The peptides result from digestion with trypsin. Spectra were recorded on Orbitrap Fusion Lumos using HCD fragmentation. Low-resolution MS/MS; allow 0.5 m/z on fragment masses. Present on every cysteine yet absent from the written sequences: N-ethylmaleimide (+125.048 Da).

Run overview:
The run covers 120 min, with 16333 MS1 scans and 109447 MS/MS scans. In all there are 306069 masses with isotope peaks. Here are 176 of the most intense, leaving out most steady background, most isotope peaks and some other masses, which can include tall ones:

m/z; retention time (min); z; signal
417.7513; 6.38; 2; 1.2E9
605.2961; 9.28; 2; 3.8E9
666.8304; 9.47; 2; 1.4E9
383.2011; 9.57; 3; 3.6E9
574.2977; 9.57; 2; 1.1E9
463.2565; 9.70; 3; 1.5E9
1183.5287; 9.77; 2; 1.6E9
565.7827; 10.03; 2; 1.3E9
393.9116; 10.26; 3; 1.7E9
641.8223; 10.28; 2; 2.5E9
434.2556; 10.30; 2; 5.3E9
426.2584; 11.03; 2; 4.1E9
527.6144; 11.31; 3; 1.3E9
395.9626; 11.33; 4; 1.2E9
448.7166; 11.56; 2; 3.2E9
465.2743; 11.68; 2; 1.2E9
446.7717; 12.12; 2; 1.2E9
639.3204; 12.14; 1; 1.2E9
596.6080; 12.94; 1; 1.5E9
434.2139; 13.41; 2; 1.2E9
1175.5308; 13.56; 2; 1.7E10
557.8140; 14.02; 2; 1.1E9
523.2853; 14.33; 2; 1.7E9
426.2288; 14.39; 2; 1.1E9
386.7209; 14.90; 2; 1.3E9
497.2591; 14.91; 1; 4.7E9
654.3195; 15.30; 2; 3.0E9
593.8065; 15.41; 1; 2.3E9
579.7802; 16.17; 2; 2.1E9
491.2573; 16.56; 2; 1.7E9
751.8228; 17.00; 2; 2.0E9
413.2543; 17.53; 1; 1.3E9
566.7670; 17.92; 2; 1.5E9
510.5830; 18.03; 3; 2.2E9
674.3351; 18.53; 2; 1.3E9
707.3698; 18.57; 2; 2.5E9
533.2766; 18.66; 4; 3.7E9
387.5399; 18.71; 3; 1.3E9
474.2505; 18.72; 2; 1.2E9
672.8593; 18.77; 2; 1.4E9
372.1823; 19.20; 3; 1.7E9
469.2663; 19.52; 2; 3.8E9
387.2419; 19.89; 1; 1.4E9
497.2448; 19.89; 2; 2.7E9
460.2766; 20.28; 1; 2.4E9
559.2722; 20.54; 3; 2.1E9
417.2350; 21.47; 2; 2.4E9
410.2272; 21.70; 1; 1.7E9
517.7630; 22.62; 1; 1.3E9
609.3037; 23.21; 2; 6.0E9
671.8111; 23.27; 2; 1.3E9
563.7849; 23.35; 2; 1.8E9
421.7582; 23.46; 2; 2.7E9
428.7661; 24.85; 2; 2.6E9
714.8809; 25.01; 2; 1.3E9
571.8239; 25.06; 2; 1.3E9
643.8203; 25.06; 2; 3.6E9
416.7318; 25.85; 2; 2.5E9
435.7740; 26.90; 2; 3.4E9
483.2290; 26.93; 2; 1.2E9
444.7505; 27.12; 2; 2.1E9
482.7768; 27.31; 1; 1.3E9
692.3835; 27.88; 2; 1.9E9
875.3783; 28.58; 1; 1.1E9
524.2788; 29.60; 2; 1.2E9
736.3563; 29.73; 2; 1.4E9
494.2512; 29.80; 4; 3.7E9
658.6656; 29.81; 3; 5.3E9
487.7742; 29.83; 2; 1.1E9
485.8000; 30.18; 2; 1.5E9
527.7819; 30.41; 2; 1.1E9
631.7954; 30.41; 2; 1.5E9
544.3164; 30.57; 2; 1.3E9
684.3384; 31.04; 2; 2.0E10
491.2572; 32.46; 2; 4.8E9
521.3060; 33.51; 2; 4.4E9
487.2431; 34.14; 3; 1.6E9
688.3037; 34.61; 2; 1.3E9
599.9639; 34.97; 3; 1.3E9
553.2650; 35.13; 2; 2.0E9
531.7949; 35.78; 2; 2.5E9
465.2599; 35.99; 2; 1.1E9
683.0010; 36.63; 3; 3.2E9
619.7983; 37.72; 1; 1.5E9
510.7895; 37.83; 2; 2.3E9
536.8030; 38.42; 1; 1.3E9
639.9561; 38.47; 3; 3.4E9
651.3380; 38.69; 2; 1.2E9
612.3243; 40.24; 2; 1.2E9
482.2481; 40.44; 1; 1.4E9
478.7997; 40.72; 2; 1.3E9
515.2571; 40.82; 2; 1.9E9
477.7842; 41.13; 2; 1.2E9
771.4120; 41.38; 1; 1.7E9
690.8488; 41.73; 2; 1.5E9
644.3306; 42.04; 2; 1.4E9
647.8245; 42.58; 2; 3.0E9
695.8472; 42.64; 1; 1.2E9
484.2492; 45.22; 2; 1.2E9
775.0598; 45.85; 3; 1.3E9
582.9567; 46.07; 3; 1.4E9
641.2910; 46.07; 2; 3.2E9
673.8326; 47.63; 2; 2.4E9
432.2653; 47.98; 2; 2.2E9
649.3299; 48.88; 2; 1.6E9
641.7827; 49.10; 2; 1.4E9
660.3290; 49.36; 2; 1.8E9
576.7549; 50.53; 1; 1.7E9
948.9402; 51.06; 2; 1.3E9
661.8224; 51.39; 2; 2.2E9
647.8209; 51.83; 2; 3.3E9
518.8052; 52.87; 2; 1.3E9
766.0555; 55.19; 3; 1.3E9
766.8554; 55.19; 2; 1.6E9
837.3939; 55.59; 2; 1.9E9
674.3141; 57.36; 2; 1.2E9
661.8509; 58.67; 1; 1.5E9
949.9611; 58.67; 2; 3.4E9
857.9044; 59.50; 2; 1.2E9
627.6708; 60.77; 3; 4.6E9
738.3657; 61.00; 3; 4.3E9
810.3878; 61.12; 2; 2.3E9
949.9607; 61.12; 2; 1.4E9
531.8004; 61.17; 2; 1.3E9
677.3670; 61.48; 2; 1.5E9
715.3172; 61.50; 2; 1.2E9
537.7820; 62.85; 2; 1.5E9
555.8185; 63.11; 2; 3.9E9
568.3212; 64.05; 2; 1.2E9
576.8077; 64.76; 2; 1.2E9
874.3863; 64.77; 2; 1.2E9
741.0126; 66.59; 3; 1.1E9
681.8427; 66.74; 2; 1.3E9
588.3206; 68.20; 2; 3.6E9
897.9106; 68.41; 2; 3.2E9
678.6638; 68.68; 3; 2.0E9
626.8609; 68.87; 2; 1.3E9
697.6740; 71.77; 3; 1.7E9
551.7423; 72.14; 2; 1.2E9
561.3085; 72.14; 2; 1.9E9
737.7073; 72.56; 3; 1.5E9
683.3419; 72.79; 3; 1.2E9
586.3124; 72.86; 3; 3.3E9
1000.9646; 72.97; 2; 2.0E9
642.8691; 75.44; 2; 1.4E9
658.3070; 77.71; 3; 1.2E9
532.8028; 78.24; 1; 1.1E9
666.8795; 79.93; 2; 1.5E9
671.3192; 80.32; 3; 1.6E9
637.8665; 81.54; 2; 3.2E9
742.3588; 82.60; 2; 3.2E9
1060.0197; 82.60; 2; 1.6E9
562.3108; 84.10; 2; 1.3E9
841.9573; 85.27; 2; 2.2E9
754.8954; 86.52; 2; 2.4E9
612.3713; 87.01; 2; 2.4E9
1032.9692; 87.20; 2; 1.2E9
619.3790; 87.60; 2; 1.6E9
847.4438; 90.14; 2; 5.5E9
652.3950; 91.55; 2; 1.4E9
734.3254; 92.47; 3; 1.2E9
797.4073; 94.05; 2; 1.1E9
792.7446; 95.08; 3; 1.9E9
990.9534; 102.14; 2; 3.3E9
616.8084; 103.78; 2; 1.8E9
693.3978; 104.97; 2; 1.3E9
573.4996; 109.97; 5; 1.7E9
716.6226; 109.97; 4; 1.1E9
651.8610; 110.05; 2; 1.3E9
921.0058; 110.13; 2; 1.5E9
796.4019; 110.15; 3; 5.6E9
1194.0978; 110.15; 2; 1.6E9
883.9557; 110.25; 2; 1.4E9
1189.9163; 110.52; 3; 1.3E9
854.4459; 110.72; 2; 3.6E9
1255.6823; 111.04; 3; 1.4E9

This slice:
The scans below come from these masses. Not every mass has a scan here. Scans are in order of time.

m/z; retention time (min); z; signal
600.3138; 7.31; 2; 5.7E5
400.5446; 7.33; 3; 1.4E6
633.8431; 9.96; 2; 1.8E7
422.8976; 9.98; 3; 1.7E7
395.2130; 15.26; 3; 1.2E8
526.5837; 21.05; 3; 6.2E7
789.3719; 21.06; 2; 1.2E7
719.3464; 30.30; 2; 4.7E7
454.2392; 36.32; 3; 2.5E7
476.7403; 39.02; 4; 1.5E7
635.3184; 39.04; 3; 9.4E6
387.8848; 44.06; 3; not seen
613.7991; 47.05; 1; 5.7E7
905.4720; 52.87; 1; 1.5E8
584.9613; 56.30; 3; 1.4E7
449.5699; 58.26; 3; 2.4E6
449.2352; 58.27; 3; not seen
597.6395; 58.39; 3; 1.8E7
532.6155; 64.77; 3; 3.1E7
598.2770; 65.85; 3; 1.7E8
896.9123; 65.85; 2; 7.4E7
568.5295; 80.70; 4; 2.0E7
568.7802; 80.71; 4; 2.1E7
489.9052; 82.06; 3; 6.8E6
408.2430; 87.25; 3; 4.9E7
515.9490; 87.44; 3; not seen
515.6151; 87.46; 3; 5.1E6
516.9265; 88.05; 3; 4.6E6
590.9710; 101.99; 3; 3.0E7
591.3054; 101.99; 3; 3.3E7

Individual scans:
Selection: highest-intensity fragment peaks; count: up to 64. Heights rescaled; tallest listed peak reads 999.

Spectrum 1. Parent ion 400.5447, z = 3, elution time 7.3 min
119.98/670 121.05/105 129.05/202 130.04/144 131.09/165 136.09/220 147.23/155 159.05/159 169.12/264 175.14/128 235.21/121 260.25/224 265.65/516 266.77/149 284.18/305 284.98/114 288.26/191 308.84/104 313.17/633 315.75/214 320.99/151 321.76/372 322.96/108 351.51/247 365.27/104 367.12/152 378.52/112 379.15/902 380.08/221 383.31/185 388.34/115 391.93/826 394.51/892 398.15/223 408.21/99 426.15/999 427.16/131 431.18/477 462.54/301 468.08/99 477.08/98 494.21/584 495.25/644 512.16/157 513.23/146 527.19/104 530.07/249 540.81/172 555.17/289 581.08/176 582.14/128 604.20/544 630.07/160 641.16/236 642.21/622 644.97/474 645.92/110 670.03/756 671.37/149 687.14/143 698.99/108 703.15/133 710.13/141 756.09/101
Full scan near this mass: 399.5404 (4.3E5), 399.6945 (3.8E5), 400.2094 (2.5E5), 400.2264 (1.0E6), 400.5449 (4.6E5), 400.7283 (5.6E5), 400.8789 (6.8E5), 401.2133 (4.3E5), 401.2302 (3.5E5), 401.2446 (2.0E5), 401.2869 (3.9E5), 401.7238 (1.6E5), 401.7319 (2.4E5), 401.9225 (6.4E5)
Peptide matches: {"RVGLEDVM[Oxidation]HK": 0.99}
Ions assigned:
265.65 → y4^2
284.18 → y2
313.17 → b3
394.51 → precursor-H2O^3
408.21 → b4-H2O
426.15 → b4
427.16 → b4+i
431.18 → y3
512.16 → y4-H2O
527.19 → b9^2
530.07 → y4
555.17 → b5
644.97 → y5
645.92 → y5+i
670.03 → b6

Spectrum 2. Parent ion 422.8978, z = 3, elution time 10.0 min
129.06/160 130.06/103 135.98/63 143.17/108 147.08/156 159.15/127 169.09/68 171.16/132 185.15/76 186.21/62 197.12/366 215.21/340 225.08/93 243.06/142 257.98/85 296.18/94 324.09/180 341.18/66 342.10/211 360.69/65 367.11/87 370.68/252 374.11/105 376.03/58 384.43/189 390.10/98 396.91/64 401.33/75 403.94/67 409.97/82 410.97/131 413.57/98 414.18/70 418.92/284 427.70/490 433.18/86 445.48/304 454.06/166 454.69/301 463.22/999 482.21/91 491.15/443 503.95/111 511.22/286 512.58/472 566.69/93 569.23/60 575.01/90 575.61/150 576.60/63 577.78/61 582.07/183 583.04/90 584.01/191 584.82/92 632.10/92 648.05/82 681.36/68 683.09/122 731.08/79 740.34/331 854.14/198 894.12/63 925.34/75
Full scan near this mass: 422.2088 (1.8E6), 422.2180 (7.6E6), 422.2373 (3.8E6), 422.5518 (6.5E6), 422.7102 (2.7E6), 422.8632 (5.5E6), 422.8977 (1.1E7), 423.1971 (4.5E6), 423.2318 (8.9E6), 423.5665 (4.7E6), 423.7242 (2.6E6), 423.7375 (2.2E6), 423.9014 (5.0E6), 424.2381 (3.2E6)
Peptide matches: {"ELVANGTAHNIK": 0.99}
Ions assigned:
129.06 → y1-H2O
147.08 → y1
215.21 → a2
225.08 → b2-H2O
243.06 → b2
324.09 → b3-H2O
342.10 → b3 or y6^2
370.68 → y7^2
374.11 → y3
427.70 → y8^2
463.22 → y9^2
511.22 → y4
512.58 → y10^2
569.23 → y11^2
740.34 → y7
925.34 → y9

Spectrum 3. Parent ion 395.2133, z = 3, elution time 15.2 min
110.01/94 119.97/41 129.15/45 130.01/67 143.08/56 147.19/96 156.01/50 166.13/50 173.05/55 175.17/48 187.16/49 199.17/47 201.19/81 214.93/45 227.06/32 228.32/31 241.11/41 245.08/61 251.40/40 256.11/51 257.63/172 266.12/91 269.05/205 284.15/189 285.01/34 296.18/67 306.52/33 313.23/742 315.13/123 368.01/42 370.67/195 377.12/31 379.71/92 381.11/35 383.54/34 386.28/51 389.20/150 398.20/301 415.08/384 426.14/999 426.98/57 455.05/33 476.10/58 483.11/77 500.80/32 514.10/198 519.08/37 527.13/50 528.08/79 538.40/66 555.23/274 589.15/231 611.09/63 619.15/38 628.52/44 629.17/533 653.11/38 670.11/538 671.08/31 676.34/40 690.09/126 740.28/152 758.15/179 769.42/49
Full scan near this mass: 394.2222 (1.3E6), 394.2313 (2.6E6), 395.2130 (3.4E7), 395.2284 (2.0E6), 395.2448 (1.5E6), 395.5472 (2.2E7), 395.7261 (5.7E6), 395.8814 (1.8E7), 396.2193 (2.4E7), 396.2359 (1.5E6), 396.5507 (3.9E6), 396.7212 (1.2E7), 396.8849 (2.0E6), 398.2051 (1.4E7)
Relative to scan 1, this peptide measures about 15.99 Da lighter. The peaks in common include scan 1's b3, b4, b5, b6 and y2. Moved by the same mass, divided by the ion's charge: scan 1's y3 to 415.08, y4^2 to 257.63, y5 to 629.17.
Peptide matches: {"RVGLEDVMHK": 0.99}
Ions assigned:
110.01 → imm H
147.19 → y1
256.11 → b2
257.63 → y4^2
266.12 → y2-H2O
269.05 → b5-H2O^2
284.15 → y2
313.23 → b3
315.13 → y5^2
370.67 → y6-H2O^2
379.71 → y6^2
389.20 → precursor-H2O^3
398.20 → a4 or y3-NH3
415.08 → y3
426.14 → b4
426.98 → b4+i
514.10 → y4 or y9^2
555.23 → b5
629.17 → y5
670.11 → b6
671.08 → b6+i
758.15 → y6
769.42 → b7

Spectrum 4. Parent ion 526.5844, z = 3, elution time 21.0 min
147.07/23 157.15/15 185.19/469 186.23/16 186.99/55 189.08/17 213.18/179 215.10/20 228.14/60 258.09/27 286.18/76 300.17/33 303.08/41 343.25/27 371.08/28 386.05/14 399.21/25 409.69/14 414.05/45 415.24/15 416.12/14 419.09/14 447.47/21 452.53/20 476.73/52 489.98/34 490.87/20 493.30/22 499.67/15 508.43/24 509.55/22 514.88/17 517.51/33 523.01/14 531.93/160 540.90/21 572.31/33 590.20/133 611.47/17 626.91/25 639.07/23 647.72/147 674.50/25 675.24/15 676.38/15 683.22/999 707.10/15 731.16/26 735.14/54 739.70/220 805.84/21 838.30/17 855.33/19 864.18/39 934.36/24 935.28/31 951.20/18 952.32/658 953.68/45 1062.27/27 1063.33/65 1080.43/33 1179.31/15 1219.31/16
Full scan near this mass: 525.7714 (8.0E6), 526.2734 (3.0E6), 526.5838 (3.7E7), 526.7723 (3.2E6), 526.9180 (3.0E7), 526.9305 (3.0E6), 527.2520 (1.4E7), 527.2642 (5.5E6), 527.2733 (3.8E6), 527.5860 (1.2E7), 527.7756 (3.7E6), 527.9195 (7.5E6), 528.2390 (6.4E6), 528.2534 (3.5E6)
Peptide matches: {"VLADVQPCHNNDK": 0.99}
Ions assigned:
147.07 → y1
185.19 → a2
213.18 → b2
399.21 → b4
531.93 → y8-H2O^2
540.90 → y8^2
590.20 → y9^2
647.72 → y10^2
683.22 → y11^2
739.70 → y12^2
855.33 → y6
935.28 → y7-NH3
952.32 → y7
1080.43 → y8

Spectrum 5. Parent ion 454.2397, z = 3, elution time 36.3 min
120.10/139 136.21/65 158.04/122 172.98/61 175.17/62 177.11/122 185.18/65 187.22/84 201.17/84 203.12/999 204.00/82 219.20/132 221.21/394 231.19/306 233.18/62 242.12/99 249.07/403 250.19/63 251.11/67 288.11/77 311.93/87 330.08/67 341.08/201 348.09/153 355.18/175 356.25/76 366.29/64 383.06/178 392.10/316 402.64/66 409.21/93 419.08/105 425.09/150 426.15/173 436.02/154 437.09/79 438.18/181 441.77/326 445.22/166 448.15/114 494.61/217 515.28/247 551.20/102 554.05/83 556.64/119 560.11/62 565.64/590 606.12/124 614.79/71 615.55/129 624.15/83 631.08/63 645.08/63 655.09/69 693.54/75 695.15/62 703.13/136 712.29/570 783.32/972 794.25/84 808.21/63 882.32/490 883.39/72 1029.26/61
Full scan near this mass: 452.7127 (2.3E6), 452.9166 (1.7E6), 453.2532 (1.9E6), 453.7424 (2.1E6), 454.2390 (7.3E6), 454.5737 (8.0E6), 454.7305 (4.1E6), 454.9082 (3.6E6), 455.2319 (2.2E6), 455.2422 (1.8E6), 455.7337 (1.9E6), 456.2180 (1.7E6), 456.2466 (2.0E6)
Peptide matches: {"MVTFVAGTEHIR": 0.99}
Ions assigned:
120.10 → imm F
158.04 → y1-NH3
175.17 → y1
203.12 → a2
231.19 → b2
288.11 → y2
392.10 → y7^2
425.09 → y3
441.77 → y8^2
448.15 → precursor-H2O^3
515.28 → y9^2
554.05 → y4
560.11 → b5-H2O
565.64 → y10^2
615.55 → y11^2
655.09 → y5
712.29 → y6
783.32 → y7
882.32 → y8
883.39 → y8+i

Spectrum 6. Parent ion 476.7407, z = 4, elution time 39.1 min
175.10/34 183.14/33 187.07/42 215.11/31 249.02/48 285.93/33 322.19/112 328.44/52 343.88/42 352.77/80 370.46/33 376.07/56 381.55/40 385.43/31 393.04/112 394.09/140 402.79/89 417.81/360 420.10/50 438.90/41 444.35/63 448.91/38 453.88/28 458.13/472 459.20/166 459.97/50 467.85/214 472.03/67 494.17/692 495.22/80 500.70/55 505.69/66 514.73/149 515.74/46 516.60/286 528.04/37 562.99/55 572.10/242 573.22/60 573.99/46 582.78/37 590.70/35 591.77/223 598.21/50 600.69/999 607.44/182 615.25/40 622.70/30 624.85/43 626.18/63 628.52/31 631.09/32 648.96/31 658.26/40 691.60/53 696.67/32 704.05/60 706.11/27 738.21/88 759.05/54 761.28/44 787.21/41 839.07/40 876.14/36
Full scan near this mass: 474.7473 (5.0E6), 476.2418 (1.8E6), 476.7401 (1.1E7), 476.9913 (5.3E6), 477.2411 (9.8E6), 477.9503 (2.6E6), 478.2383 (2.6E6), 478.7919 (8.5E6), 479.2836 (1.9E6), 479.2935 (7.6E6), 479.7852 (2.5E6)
Peptide matches: {"RFSHSGN[Deamidated]QLDGPITAFR": 0.90, "RFSHSGNQ[Deamidated]LDGPITAFR": 0.05}
The peaks do not settle the modification site.
Ions assigned (top candidate):
175.10 → y1
322.19 → y2
393.04 → y3
394.09 → b7^2
458.13 → b8^2
494.17 → y4
514.73 → b9^2
572.10 → b10^2
591.77 → b11-H2O^2
600.69 → b11^2
607.44 → y5
615.25 → b5
761.28 → y7
787.21 → b7

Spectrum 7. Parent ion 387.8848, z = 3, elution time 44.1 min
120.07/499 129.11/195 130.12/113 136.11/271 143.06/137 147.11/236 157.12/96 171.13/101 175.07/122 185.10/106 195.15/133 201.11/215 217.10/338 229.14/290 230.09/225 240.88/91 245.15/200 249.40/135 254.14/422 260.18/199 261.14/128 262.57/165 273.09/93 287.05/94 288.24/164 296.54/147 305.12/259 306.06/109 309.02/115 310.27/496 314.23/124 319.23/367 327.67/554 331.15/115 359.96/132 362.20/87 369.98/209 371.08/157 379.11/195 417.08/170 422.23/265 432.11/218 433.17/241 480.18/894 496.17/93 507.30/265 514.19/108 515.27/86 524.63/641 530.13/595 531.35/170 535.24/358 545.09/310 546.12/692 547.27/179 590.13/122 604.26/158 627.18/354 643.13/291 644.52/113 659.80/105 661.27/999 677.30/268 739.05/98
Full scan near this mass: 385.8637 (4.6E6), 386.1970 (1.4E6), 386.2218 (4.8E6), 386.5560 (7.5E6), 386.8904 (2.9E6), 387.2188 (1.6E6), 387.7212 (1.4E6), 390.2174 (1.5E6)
Peptide matches: {"LGHNLFGLYK": 0.99}
Ions assigned:
120.07 → imm F
129.11 → y1-H2O
136.11 → imm Y
143.06 → a2
147.11 → y1
171.13 → b2
310.27 → y2
314.23 → y5^2
422.23 → b4
480.18 → y4
496.17 → y8^2
524.63 → y9^2
535.24 → b5
627.18 → y5

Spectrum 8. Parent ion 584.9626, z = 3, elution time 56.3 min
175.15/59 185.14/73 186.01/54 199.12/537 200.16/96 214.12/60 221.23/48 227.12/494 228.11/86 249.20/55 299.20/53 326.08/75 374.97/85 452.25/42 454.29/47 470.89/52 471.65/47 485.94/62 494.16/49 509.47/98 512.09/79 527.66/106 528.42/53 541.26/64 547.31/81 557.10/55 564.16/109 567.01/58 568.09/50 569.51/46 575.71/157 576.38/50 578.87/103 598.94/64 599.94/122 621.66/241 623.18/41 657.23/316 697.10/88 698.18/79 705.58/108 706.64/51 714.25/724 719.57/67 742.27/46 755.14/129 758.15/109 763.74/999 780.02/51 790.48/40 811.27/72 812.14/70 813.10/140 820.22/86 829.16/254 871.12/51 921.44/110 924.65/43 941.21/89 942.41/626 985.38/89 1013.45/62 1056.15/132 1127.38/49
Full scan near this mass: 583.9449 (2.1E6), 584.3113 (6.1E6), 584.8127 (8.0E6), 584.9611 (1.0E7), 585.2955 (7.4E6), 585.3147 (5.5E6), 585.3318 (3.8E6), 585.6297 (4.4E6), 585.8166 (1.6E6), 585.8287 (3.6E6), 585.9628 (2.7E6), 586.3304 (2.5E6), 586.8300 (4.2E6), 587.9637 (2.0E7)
Peptide matches: {"LLVNADNAIDMAHAER": 0.99}
Ions assigned:
175.15 → y1
199.12 → a2
227.12 → b2
326.08 → b3
374.97 → y3
512.09 → y4
547.31 → y15^3
564.16 → y10^2
578.87 → precursor-H2O^3
621.66 → y11^2 or b12^2
657.23 → y12^2
714.25 → y6
763.74 → y14^2
820.22 → y15^2
829.16 → y7
924.65 → b9
942.41 → y8
1013.45 → y9
1127.38 → y10

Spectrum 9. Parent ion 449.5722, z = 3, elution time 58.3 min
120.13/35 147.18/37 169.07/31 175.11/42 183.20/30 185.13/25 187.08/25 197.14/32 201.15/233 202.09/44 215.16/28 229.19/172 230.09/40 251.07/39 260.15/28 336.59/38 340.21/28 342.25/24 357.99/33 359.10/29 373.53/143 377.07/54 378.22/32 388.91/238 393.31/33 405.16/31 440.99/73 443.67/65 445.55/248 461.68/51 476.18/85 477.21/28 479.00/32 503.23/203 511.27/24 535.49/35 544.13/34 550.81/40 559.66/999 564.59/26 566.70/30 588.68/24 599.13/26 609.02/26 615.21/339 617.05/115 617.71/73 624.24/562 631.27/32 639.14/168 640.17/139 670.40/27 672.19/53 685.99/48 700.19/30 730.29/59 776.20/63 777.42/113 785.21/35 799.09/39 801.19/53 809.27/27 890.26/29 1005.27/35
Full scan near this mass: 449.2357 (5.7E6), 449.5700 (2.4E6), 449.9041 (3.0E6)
Peptide matches: {"VELDIHYVAMR isolated at M+1": 0.99}
Ions assigned:
175.11 → y1
201.15 → a2
229.19 → b2 or b4^2
342.25 → b3
373.53 → y9^3
377.07 → y3
388.91 → y6^2
445.55 → y7^2
476.18 → y4
477.21 → y4+i
503.23 → y8^2
559.66 → y9^2
615.21 → y10-NH3^2 or y10-H2O^2
624.24 → y10^2
639.14 → y5
776.20 → y6

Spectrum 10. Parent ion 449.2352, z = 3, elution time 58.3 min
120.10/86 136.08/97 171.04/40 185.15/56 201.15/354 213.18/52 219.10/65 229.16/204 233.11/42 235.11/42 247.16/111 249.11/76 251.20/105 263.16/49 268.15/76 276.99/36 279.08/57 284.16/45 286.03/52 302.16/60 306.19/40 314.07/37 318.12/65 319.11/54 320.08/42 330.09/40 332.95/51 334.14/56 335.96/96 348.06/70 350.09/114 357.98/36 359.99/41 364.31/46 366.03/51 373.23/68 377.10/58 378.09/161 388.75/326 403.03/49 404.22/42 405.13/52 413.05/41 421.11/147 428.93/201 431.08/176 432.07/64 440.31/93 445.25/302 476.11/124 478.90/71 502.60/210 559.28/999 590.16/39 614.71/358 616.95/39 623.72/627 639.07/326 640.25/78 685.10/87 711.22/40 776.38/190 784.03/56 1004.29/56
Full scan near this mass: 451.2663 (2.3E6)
Peptide matches: {"VELDIHYVAMR": 0.99}
Ions assigned:
136.08 → imm Y
201.15 → a2
229.16 → b2 or b4^2
306.19 → y2
314.07 → a3
377.10 → y3
388.75 → y6^2
445.25 → y7^2
476.11 → y4
502.60 → y8^2
559.28 → y9^2
614.71 → y10-H2O^2
623.72 → y10^2
639.07 → y5
640.25 → y5+i
776.38 → y6
1004.29 → y8

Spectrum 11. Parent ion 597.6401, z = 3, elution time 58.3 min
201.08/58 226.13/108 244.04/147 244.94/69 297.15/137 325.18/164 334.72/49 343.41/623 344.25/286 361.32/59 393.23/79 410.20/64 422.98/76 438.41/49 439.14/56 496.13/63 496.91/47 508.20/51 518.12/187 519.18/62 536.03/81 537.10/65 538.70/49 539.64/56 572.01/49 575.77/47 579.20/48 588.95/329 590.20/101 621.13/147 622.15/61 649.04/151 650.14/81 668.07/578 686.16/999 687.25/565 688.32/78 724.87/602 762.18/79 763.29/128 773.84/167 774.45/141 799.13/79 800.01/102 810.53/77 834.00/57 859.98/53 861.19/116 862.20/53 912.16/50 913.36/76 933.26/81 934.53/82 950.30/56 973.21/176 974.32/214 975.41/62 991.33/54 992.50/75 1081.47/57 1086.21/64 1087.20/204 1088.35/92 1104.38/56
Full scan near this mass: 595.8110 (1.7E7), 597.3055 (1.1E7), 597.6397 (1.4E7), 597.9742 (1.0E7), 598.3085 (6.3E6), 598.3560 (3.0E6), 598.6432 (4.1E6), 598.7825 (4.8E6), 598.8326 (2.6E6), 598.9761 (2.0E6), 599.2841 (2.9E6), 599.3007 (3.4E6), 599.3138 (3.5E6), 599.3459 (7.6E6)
Peptide matches: {"ENVICGHLIPAGTGQR isolated at M+1": 0.95}
Ions assigned:
244.04 → b2
439.14 → b4-NH3
496.13 → b8^2
518.12 → y5
519.18 → y5+i
588.95 → y6
668.07 → y12^2
686.16 → y7
687.25 → y7+i
724.87 → y13^2
773.84 → y14^2
861.19 → b7-NH3
862.20 → b7-NH3+i
974.32 → b8-NH3
975.41 → b8-NH3+i
991.33 → b8
1104.38 → b9

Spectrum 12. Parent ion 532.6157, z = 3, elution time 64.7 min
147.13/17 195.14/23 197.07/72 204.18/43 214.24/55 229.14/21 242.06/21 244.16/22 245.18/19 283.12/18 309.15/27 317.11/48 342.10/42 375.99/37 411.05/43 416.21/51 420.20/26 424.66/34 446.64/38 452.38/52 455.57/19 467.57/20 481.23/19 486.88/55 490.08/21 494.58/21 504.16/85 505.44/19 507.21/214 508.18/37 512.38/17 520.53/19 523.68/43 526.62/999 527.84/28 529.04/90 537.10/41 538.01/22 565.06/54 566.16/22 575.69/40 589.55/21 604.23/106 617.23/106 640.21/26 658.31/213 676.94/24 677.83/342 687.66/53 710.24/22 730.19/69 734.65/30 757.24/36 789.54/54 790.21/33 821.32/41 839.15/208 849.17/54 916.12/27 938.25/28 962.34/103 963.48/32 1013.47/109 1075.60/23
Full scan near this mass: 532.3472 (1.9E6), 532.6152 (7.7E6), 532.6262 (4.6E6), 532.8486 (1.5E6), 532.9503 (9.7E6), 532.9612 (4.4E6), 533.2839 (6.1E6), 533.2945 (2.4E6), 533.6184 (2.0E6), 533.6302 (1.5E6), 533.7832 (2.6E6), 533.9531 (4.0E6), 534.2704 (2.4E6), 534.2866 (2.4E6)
Peptide matches: {"QIFGHPWLLQGDGK": 0.99}
Ions assigned:
147.13 → y1
204.18 → y2
242.06 → b2
309.15 → y6^2
504.16 → y5
507.21 → y9^2
526.62 → precursor-H2O^3
575.69 → y10^2
604.23 → y11^2
617.23 → y6
677.83 → y12^2
962.34 → b8-NH3
963.48 → b8-NH3+i
1013.47 → y9

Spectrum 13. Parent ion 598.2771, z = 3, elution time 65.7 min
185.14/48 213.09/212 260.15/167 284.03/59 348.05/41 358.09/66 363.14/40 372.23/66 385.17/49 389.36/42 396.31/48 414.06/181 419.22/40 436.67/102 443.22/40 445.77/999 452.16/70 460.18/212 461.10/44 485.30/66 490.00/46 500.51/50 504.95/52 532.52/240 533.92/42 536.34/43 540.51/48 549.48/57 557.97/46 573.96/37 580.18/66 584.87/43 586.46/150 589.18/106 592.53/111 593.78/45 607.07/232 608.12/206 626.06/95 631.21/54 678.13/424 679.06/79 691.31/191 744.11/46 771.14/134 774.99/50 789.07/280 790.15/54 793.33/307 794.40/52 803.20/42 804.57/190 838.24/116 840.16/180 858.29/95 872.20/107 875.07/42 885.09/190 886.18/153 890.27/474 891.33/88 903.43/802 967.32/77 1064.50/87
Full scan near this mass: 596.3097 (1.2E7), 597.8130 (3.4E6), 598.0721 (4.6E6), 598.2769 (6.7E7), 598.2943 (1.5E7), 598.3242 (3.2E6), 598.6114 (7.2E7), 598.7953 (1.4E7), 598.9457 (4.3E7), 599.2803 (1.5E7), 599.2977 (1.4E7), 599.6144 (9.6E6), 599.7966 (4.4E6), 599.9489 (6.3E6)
Peptide matches: {"EFHPDYNPDAFAEIK": 0.99}
Ions assigned:
260.15 → y2
414.06 → b3
436.67 → y8-H2O^2
445.77 → y8^2
452.16 → b7^2
460.18 → y4
461.10 → y4+i
589.18 → y5-H2O
592.53 → precursor-H2O^3
593.78 → b10^2
607.07 → y5
626.06 → b5
678.13 → y6
679.06 → y6+i
771.14 → b6-H2O
789.07 → b6
790.15 → b6+i
793.33 → y7
794.40 → y7+i
890.27 → y8
891.33 → y8+i
903.43 → b7

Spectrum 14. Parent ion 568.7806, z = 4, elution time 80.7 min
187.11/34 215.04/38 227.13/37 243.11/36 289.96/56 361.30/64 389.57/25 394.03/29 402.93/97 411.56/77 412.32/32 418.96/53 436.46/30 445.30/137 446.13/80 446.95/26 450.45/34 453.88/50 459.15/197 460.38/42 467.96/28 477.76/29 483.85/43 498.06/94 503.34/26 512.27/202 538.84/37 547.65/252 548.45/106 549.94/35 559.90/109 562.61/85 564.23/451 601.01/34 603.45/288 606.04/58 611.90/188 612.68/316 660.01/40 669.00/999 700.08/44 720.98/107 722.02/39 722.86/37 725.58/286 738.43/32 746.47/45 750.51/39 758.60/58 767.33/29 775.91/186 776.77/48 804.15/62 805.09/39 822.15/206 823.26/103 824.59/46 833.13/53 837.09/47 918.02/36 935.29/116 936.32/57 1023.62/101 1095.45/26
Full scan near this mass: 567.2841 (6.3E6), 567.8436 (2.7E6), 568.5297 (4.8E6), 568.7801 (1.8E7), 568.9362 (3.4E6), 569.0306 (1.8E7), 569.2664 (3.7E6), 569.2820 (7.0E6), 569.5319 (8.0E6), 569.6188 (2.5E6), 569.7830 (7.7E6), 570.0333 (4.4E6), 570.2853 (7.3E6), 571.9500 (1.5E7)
Peptide matches: {"SRTNFDTLLEAGCHFGHLK isolated at M+1": 0.99}
Ions assigned:
459.15 → b4
512.27 → y8^2
547.65 → y9^2
564.23 → precursor-H2O^4
603.45 → y10-H2O^2 or y10-NH3^2
606.04 → b5
612.68 → y10^2
669.00 → y11^2
720.98 → b6
722.02 → b6+i
725.58 → y12^2
738.43 → y6
775.91 → y13^2
804.15 → b7-H2O
805.09 → b7-H2O+i
822.15 → b7
823.26 → b7+i
935.29 → b8
936.32 → b8+i
1023.62 → y8

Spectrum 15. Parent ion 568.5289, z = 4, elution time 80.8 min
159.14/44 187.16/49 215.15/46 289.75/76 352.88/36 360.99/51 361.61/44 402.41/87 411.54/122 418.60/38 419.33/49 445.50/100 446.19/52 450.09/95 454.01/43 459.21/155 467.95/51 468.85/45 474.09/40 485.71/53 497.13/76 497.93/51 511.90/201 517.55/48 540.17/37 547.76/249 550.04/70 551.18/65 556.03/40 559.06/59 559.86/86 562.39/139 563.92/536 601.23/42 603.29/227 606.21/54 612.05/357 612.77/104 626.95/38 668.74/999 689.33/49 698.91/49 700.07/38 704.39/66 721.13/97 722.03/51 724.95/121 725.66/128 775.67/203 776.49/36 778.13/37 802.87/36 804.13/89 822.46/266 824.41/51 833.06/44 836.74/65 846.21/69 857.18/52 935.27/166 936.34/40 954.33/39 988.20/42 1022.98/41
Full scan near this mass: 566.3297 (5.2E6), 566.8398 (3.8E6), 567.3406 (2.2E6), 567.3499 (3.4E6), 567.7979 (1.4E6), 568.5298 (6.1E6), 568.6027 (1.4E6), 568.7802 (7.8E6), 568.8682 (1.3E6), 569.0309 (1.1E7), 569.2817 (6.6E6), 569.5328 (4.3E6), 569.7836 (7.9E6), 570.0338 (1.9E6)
Peptide matches: {"SRTNFDTLLEAGCHFGHLK": 0.99}
Ions assigned:
411.54 → b7^2
459.21 → b4
547.76 → y9^2
563.92 → precursor-H2O^4
601.23 → y5
603.29 → y10-H2O^2
606.21 → b5
612.05 → y10^2
668.74 → y11^2
721.13 → b6
722.03 → b6+i
725.66 → y12^2
775.67 → y13^2
822.46 → b7
935.27 → b8
936.34 → b8+i

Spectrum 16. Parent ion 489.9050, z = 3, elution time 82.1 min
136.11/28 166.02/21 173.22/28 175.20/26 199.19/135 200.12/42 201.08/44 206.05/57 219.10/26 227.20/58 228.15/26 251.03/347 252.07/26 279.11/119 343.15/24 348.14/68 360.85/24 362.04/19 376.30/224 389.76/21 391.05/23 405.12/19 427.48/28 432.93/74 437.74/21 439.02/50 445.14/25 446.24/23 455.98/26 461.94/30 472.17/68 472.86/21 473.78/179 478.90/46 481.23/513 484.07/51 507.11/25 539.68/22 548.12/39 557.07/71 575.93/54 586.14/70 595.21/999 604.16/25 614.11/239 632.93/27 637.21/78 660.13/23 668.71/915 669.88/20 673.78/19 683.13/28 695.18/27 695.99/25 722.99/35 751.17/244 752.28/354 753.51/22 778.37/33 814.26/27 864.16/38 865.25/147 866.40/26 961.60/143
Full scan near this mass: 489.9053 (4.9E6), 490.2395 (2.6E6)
Peptide matches: unidentified

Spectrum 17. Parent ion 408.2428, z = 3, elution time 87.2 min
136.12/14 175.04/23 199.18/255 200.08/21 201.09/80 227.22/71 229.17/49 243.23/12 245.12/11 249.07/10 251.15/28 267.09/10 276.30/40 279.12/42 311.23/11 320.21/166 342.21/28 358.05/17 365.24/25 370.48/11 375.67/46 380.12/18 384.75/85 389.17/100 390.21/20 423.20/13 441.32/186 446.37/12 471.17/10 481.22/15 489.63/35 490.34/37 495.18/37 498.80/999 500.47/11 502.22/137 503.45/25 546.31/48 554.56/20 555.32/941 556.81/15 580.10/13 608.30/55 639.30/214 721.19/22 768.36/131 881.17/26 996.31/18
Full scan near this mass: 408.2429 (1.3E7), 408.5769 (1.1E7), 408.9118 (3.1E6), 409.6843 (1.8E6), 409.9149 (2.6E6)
Peptide matches: {"ILDLEHLLTR": 0.99}
Ions assigned:
175.04 → y1
199.18 → a2
227.22 → b2
276.30 → y2
320.21 → y5^2
342.21 → b3
375.67 → y6-H2O^2
384.75 → y6^2
389.17 → y3
390.21 → y3+i
441.32 → y7^2
498.80 → y8^2
502.22 → y4
546.31 → y9-H2O^2
555.32 → y9^2
639.30 → y5
721.19 → b6
768.36 → y6

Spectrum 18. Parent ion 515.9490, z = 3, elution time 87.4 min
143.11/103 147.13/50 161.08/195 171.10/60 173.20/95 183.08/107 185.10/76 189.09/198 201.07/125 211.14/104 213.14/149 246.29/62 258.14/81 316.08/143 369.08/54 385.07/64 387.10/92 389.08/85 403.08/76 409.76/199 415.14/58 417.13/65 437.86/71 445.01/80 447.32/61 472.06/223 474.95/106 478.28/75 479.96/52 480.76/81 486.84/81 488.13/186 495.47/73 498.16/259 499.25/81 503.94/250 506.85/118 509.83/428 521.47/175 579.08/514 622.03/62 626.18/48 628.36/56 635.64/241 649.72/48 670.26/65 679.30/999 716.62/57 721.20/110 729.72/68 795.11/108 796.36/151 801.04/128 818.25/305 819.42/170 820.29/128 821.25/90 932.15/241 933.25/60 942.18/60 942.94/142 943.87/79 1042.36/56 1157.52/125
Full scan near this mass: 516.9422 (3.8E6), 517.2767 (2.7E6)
Peptide matches: {"STSIDVFGLHVLEK isolated at M+1": 0.99}
Ions assigned:
147.13 → y1
161.08 → a2
171.10 → b2-H2O
189.09 → b2
258.14 → b3-H2O or y2-H2O
389.08 → y3 or b4
472.06 → y8^2
486.84 → y13^3
488.13 → y4
509.83 → precursor-H2O^3
521.47 → y9^2
579.08 → y10^2 or b11^2
635.64 → y11^2 or b12^2
679.30 → y12^2
729.72 → y13^2

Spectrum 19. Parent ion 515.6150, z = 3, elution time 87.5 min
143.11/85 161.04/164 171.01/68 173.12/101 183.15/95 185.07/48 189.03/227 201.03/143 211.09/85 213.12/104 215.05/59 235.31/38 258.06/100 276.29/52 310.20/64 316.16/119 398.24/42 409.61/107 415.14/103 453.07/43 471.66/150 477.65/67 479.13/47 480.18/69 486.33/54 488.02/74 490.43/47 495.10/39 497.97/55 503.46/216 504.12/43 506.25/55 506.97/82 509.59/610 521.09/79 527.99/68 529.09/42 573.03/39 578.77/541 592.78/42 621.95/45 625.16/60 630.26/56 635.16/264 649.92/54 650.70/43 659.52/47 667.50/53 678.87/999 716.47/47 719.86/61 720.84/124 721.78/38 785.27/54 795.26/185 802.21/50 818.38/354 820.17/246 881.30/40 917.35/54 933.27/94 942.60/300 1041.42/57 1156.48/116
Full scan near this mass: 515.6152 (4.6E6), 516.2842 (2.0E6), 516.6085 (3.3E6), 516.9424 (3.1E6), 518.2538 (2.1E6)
Peptide matches: {"STSIDVFGLHVLEK": 0.99}
Ions assigned:
161.04 → a2
171.01 → b2-H2O
189.03 → b2
258.06 → b3-H2O or y2-H2O
398.24 → y7^2
471.66 → y8^2
504.12 → b5
509.59 → precursor-H2O^3
578.77 → y10^2 or b11^2
625.16 → y5
635.16 → y11^2 or b12^2
678.87 → y12^2
720.84 → y13-NH3^2 or y13-H2O^2
795.26 → y7
942.60 → y8
1041.42 → y9
1156.48 → b11 or y10

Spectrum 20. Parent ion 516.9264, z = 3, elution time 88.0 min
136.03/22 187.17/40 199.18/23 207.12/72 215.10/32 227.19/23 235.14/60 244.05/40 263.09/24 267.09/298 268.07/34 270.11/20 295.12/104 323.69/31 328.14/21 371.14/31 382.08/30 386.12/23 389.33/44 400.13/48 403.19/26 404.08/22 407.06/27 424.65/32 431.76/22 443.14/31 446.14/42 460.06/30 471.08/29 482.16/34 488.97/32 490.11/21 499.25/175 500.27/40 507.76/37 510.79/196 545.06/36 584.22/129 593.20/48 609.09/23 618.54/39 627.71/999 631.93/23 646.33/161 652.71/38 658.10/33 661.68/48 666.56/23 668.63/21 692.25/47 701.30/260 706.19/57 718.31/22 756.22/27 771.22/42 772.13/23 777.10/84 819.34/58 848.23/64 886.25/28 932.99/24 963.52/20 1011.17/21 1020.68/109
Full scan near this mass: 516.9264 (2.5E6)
Peptide matches: {"FFSFGDAMFVRPK": 0.99}
Ions assigned:
244.05 → y2
267.09 → a2
295.12 → b2
389.33 → y6^2
400.13 → y3
424.65 → y7^2
499.25 → y4
500.27 → y4+i
510.79 → y9^2
584.22 → y10^2
627.71 → y11^2
646.33 → y5
701.30 → b6 or y12^2
777.10 → y6
963.52 → y8
1020.68 → y9

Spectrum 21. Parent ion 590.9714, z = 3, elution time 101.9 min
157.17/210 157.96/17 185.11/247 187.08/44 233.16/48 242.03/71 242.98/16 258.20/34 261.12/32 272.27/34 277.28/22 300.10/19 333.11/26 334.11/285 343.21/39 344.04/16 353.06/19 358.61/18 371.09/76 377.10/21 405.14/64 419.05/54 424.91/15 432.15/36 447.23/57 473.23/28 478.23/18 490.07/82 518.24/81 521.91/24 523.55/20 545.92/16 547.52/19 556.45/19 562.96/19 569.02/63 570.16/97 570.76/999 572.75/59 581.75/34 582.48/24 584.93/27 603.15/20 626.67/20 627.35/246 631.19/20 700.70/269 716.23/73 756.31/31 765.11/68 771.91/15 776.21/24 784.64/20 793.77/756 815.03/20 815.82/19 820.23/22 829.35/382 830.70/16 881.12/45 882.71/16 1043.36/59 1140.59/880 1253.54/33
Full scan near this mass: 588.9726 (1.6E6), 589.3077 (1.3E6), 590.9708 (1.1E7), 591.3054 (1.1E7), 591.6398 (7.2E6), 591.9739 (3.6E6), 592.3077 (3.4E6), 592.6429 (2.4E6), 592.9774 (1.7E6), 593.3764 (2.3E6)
Peptide matches: {"IAGEFLPCVFHVSAR": 0.99}
Ions assigned:
157.17 → a2 or y1-H2O
185.11 → b2
242.03 → b3
333.11 → y3
371.09 → b4
432.15 → y4
490.07 → a5
518.24 → b5
569.02 → y5
570.76 → y9^2
584.93 → precursor-H2O^3
627.35 → y10^2
700.70 → y11^2
716.23 → y6
756.31 → y12-H2O^2
793.77 → y13^2
829.35 → y14^2
1043.36 → y8
1140.59 → y9
1253.54 → y10

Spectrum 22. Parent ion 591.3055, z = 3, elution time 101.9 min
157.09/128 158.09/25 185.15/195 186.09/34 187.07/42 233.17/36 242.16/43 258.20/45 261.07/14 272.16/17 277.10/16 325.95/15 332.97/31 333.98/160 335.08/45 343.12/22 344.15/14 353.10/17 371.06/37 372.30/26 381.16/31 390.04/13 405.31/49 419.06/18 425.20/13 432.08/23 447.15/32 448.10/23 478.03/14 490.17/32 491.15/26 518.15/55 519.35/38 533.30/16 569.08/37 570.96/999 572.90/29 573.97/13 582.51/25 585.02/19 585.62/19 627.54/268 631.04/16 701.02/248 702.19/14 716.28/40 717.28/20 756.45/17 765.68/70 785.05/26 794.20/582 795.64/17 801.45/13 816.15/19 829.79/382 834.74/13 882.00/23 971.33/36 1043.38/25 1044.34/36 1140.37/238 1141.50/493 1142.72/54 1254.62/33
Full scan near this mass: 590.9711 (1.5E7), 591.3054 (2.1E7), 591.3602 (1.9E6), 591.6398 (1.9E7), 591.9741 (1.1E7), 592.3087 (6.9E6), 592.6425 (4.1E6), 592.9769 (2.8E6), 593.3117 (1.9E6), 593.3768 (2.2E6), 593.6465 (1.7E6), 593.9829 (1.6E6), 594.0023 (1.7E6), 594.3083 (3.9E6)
Peptide matches: {"IAGEFLPCVFHVSAR isolated at M+1": 0.99}
Ions assigned:
157.09 → a2 or y1-H2O
185.15 → b2
242.16 → b3
332.97 → y3
371.06 → b4
432.08 → y4
490.17 → a5
518.15 → b5
569.08 → y5
570.96 → y9^2
627.54 → y10^2
701.02 → y11^2
716.28 → y6
717.28 → y6+i
794.20 → y13^2
829.79 → y14^2
1043.38 → y8
1140.37 → y9

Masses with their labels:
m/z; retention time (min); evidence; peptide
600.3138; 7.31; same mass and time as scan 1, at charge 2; RVGLEDVM[Oxidation]HK
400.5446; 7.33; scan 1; RVGLEDVM[Oxidation]HK
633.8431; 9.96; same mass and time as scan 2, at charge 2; ELVANGTAHNIK
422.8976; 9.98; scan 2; ELVANGTAHNIK
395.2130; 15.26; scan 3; RVGLEDVMHK
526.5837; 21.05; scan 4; VLADVQPCHNNDK
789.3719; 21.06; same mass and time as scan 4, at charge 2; VLADVQPCHNNDK
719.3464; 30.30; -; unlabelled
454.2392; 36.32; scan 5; MVTFVAGTEHIR
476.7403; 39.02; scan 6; RFSHSGN[Deamidated]QLDGPITAFR (site uncertain)
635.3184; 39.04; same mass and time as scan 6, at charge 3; RFSHSGN[Deamidated]QLDGPITAFR (site uncertain)
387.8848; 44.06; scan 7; LGHNLFGLYK
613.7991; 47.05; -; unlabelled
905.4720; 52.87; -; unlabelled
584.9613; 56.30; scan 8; LLVNADNAIDMAHAER
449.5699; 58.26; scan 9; VELDIHYVAMR isolated at M+1
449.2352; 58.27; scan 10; VELDIHYVAMR
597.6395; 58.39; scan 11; ENVICGHLIPAGTGQR isolated at M+1
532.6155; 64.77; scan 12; QIFGHPWLLQGDGK
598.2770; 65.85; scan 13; EFHPDYNPDAFAEIK
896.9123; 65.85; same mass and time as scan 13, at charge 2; EFHPDYNPDAFAEIK
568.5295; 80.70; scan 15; SRTNFDTLLEAGCHFGHLK
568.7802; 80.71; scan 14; SRTNFDTLLEAGCHFGHLK isolated at M+1
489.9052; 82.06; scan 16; unlabelled
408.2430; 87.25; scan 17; ILDLEHLLTR
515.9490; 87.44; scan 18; STSIDVFGLHVLEK isolated at M+1
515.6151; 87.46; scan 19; STSIDVFGLHVLEK
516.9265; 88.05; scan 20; FFSFGDAMFVRPK
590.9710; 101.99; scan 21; IAGEFLPCVFHVSAR
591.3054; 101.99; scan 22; IAGEFLPCVFHVSAR isolated at M+1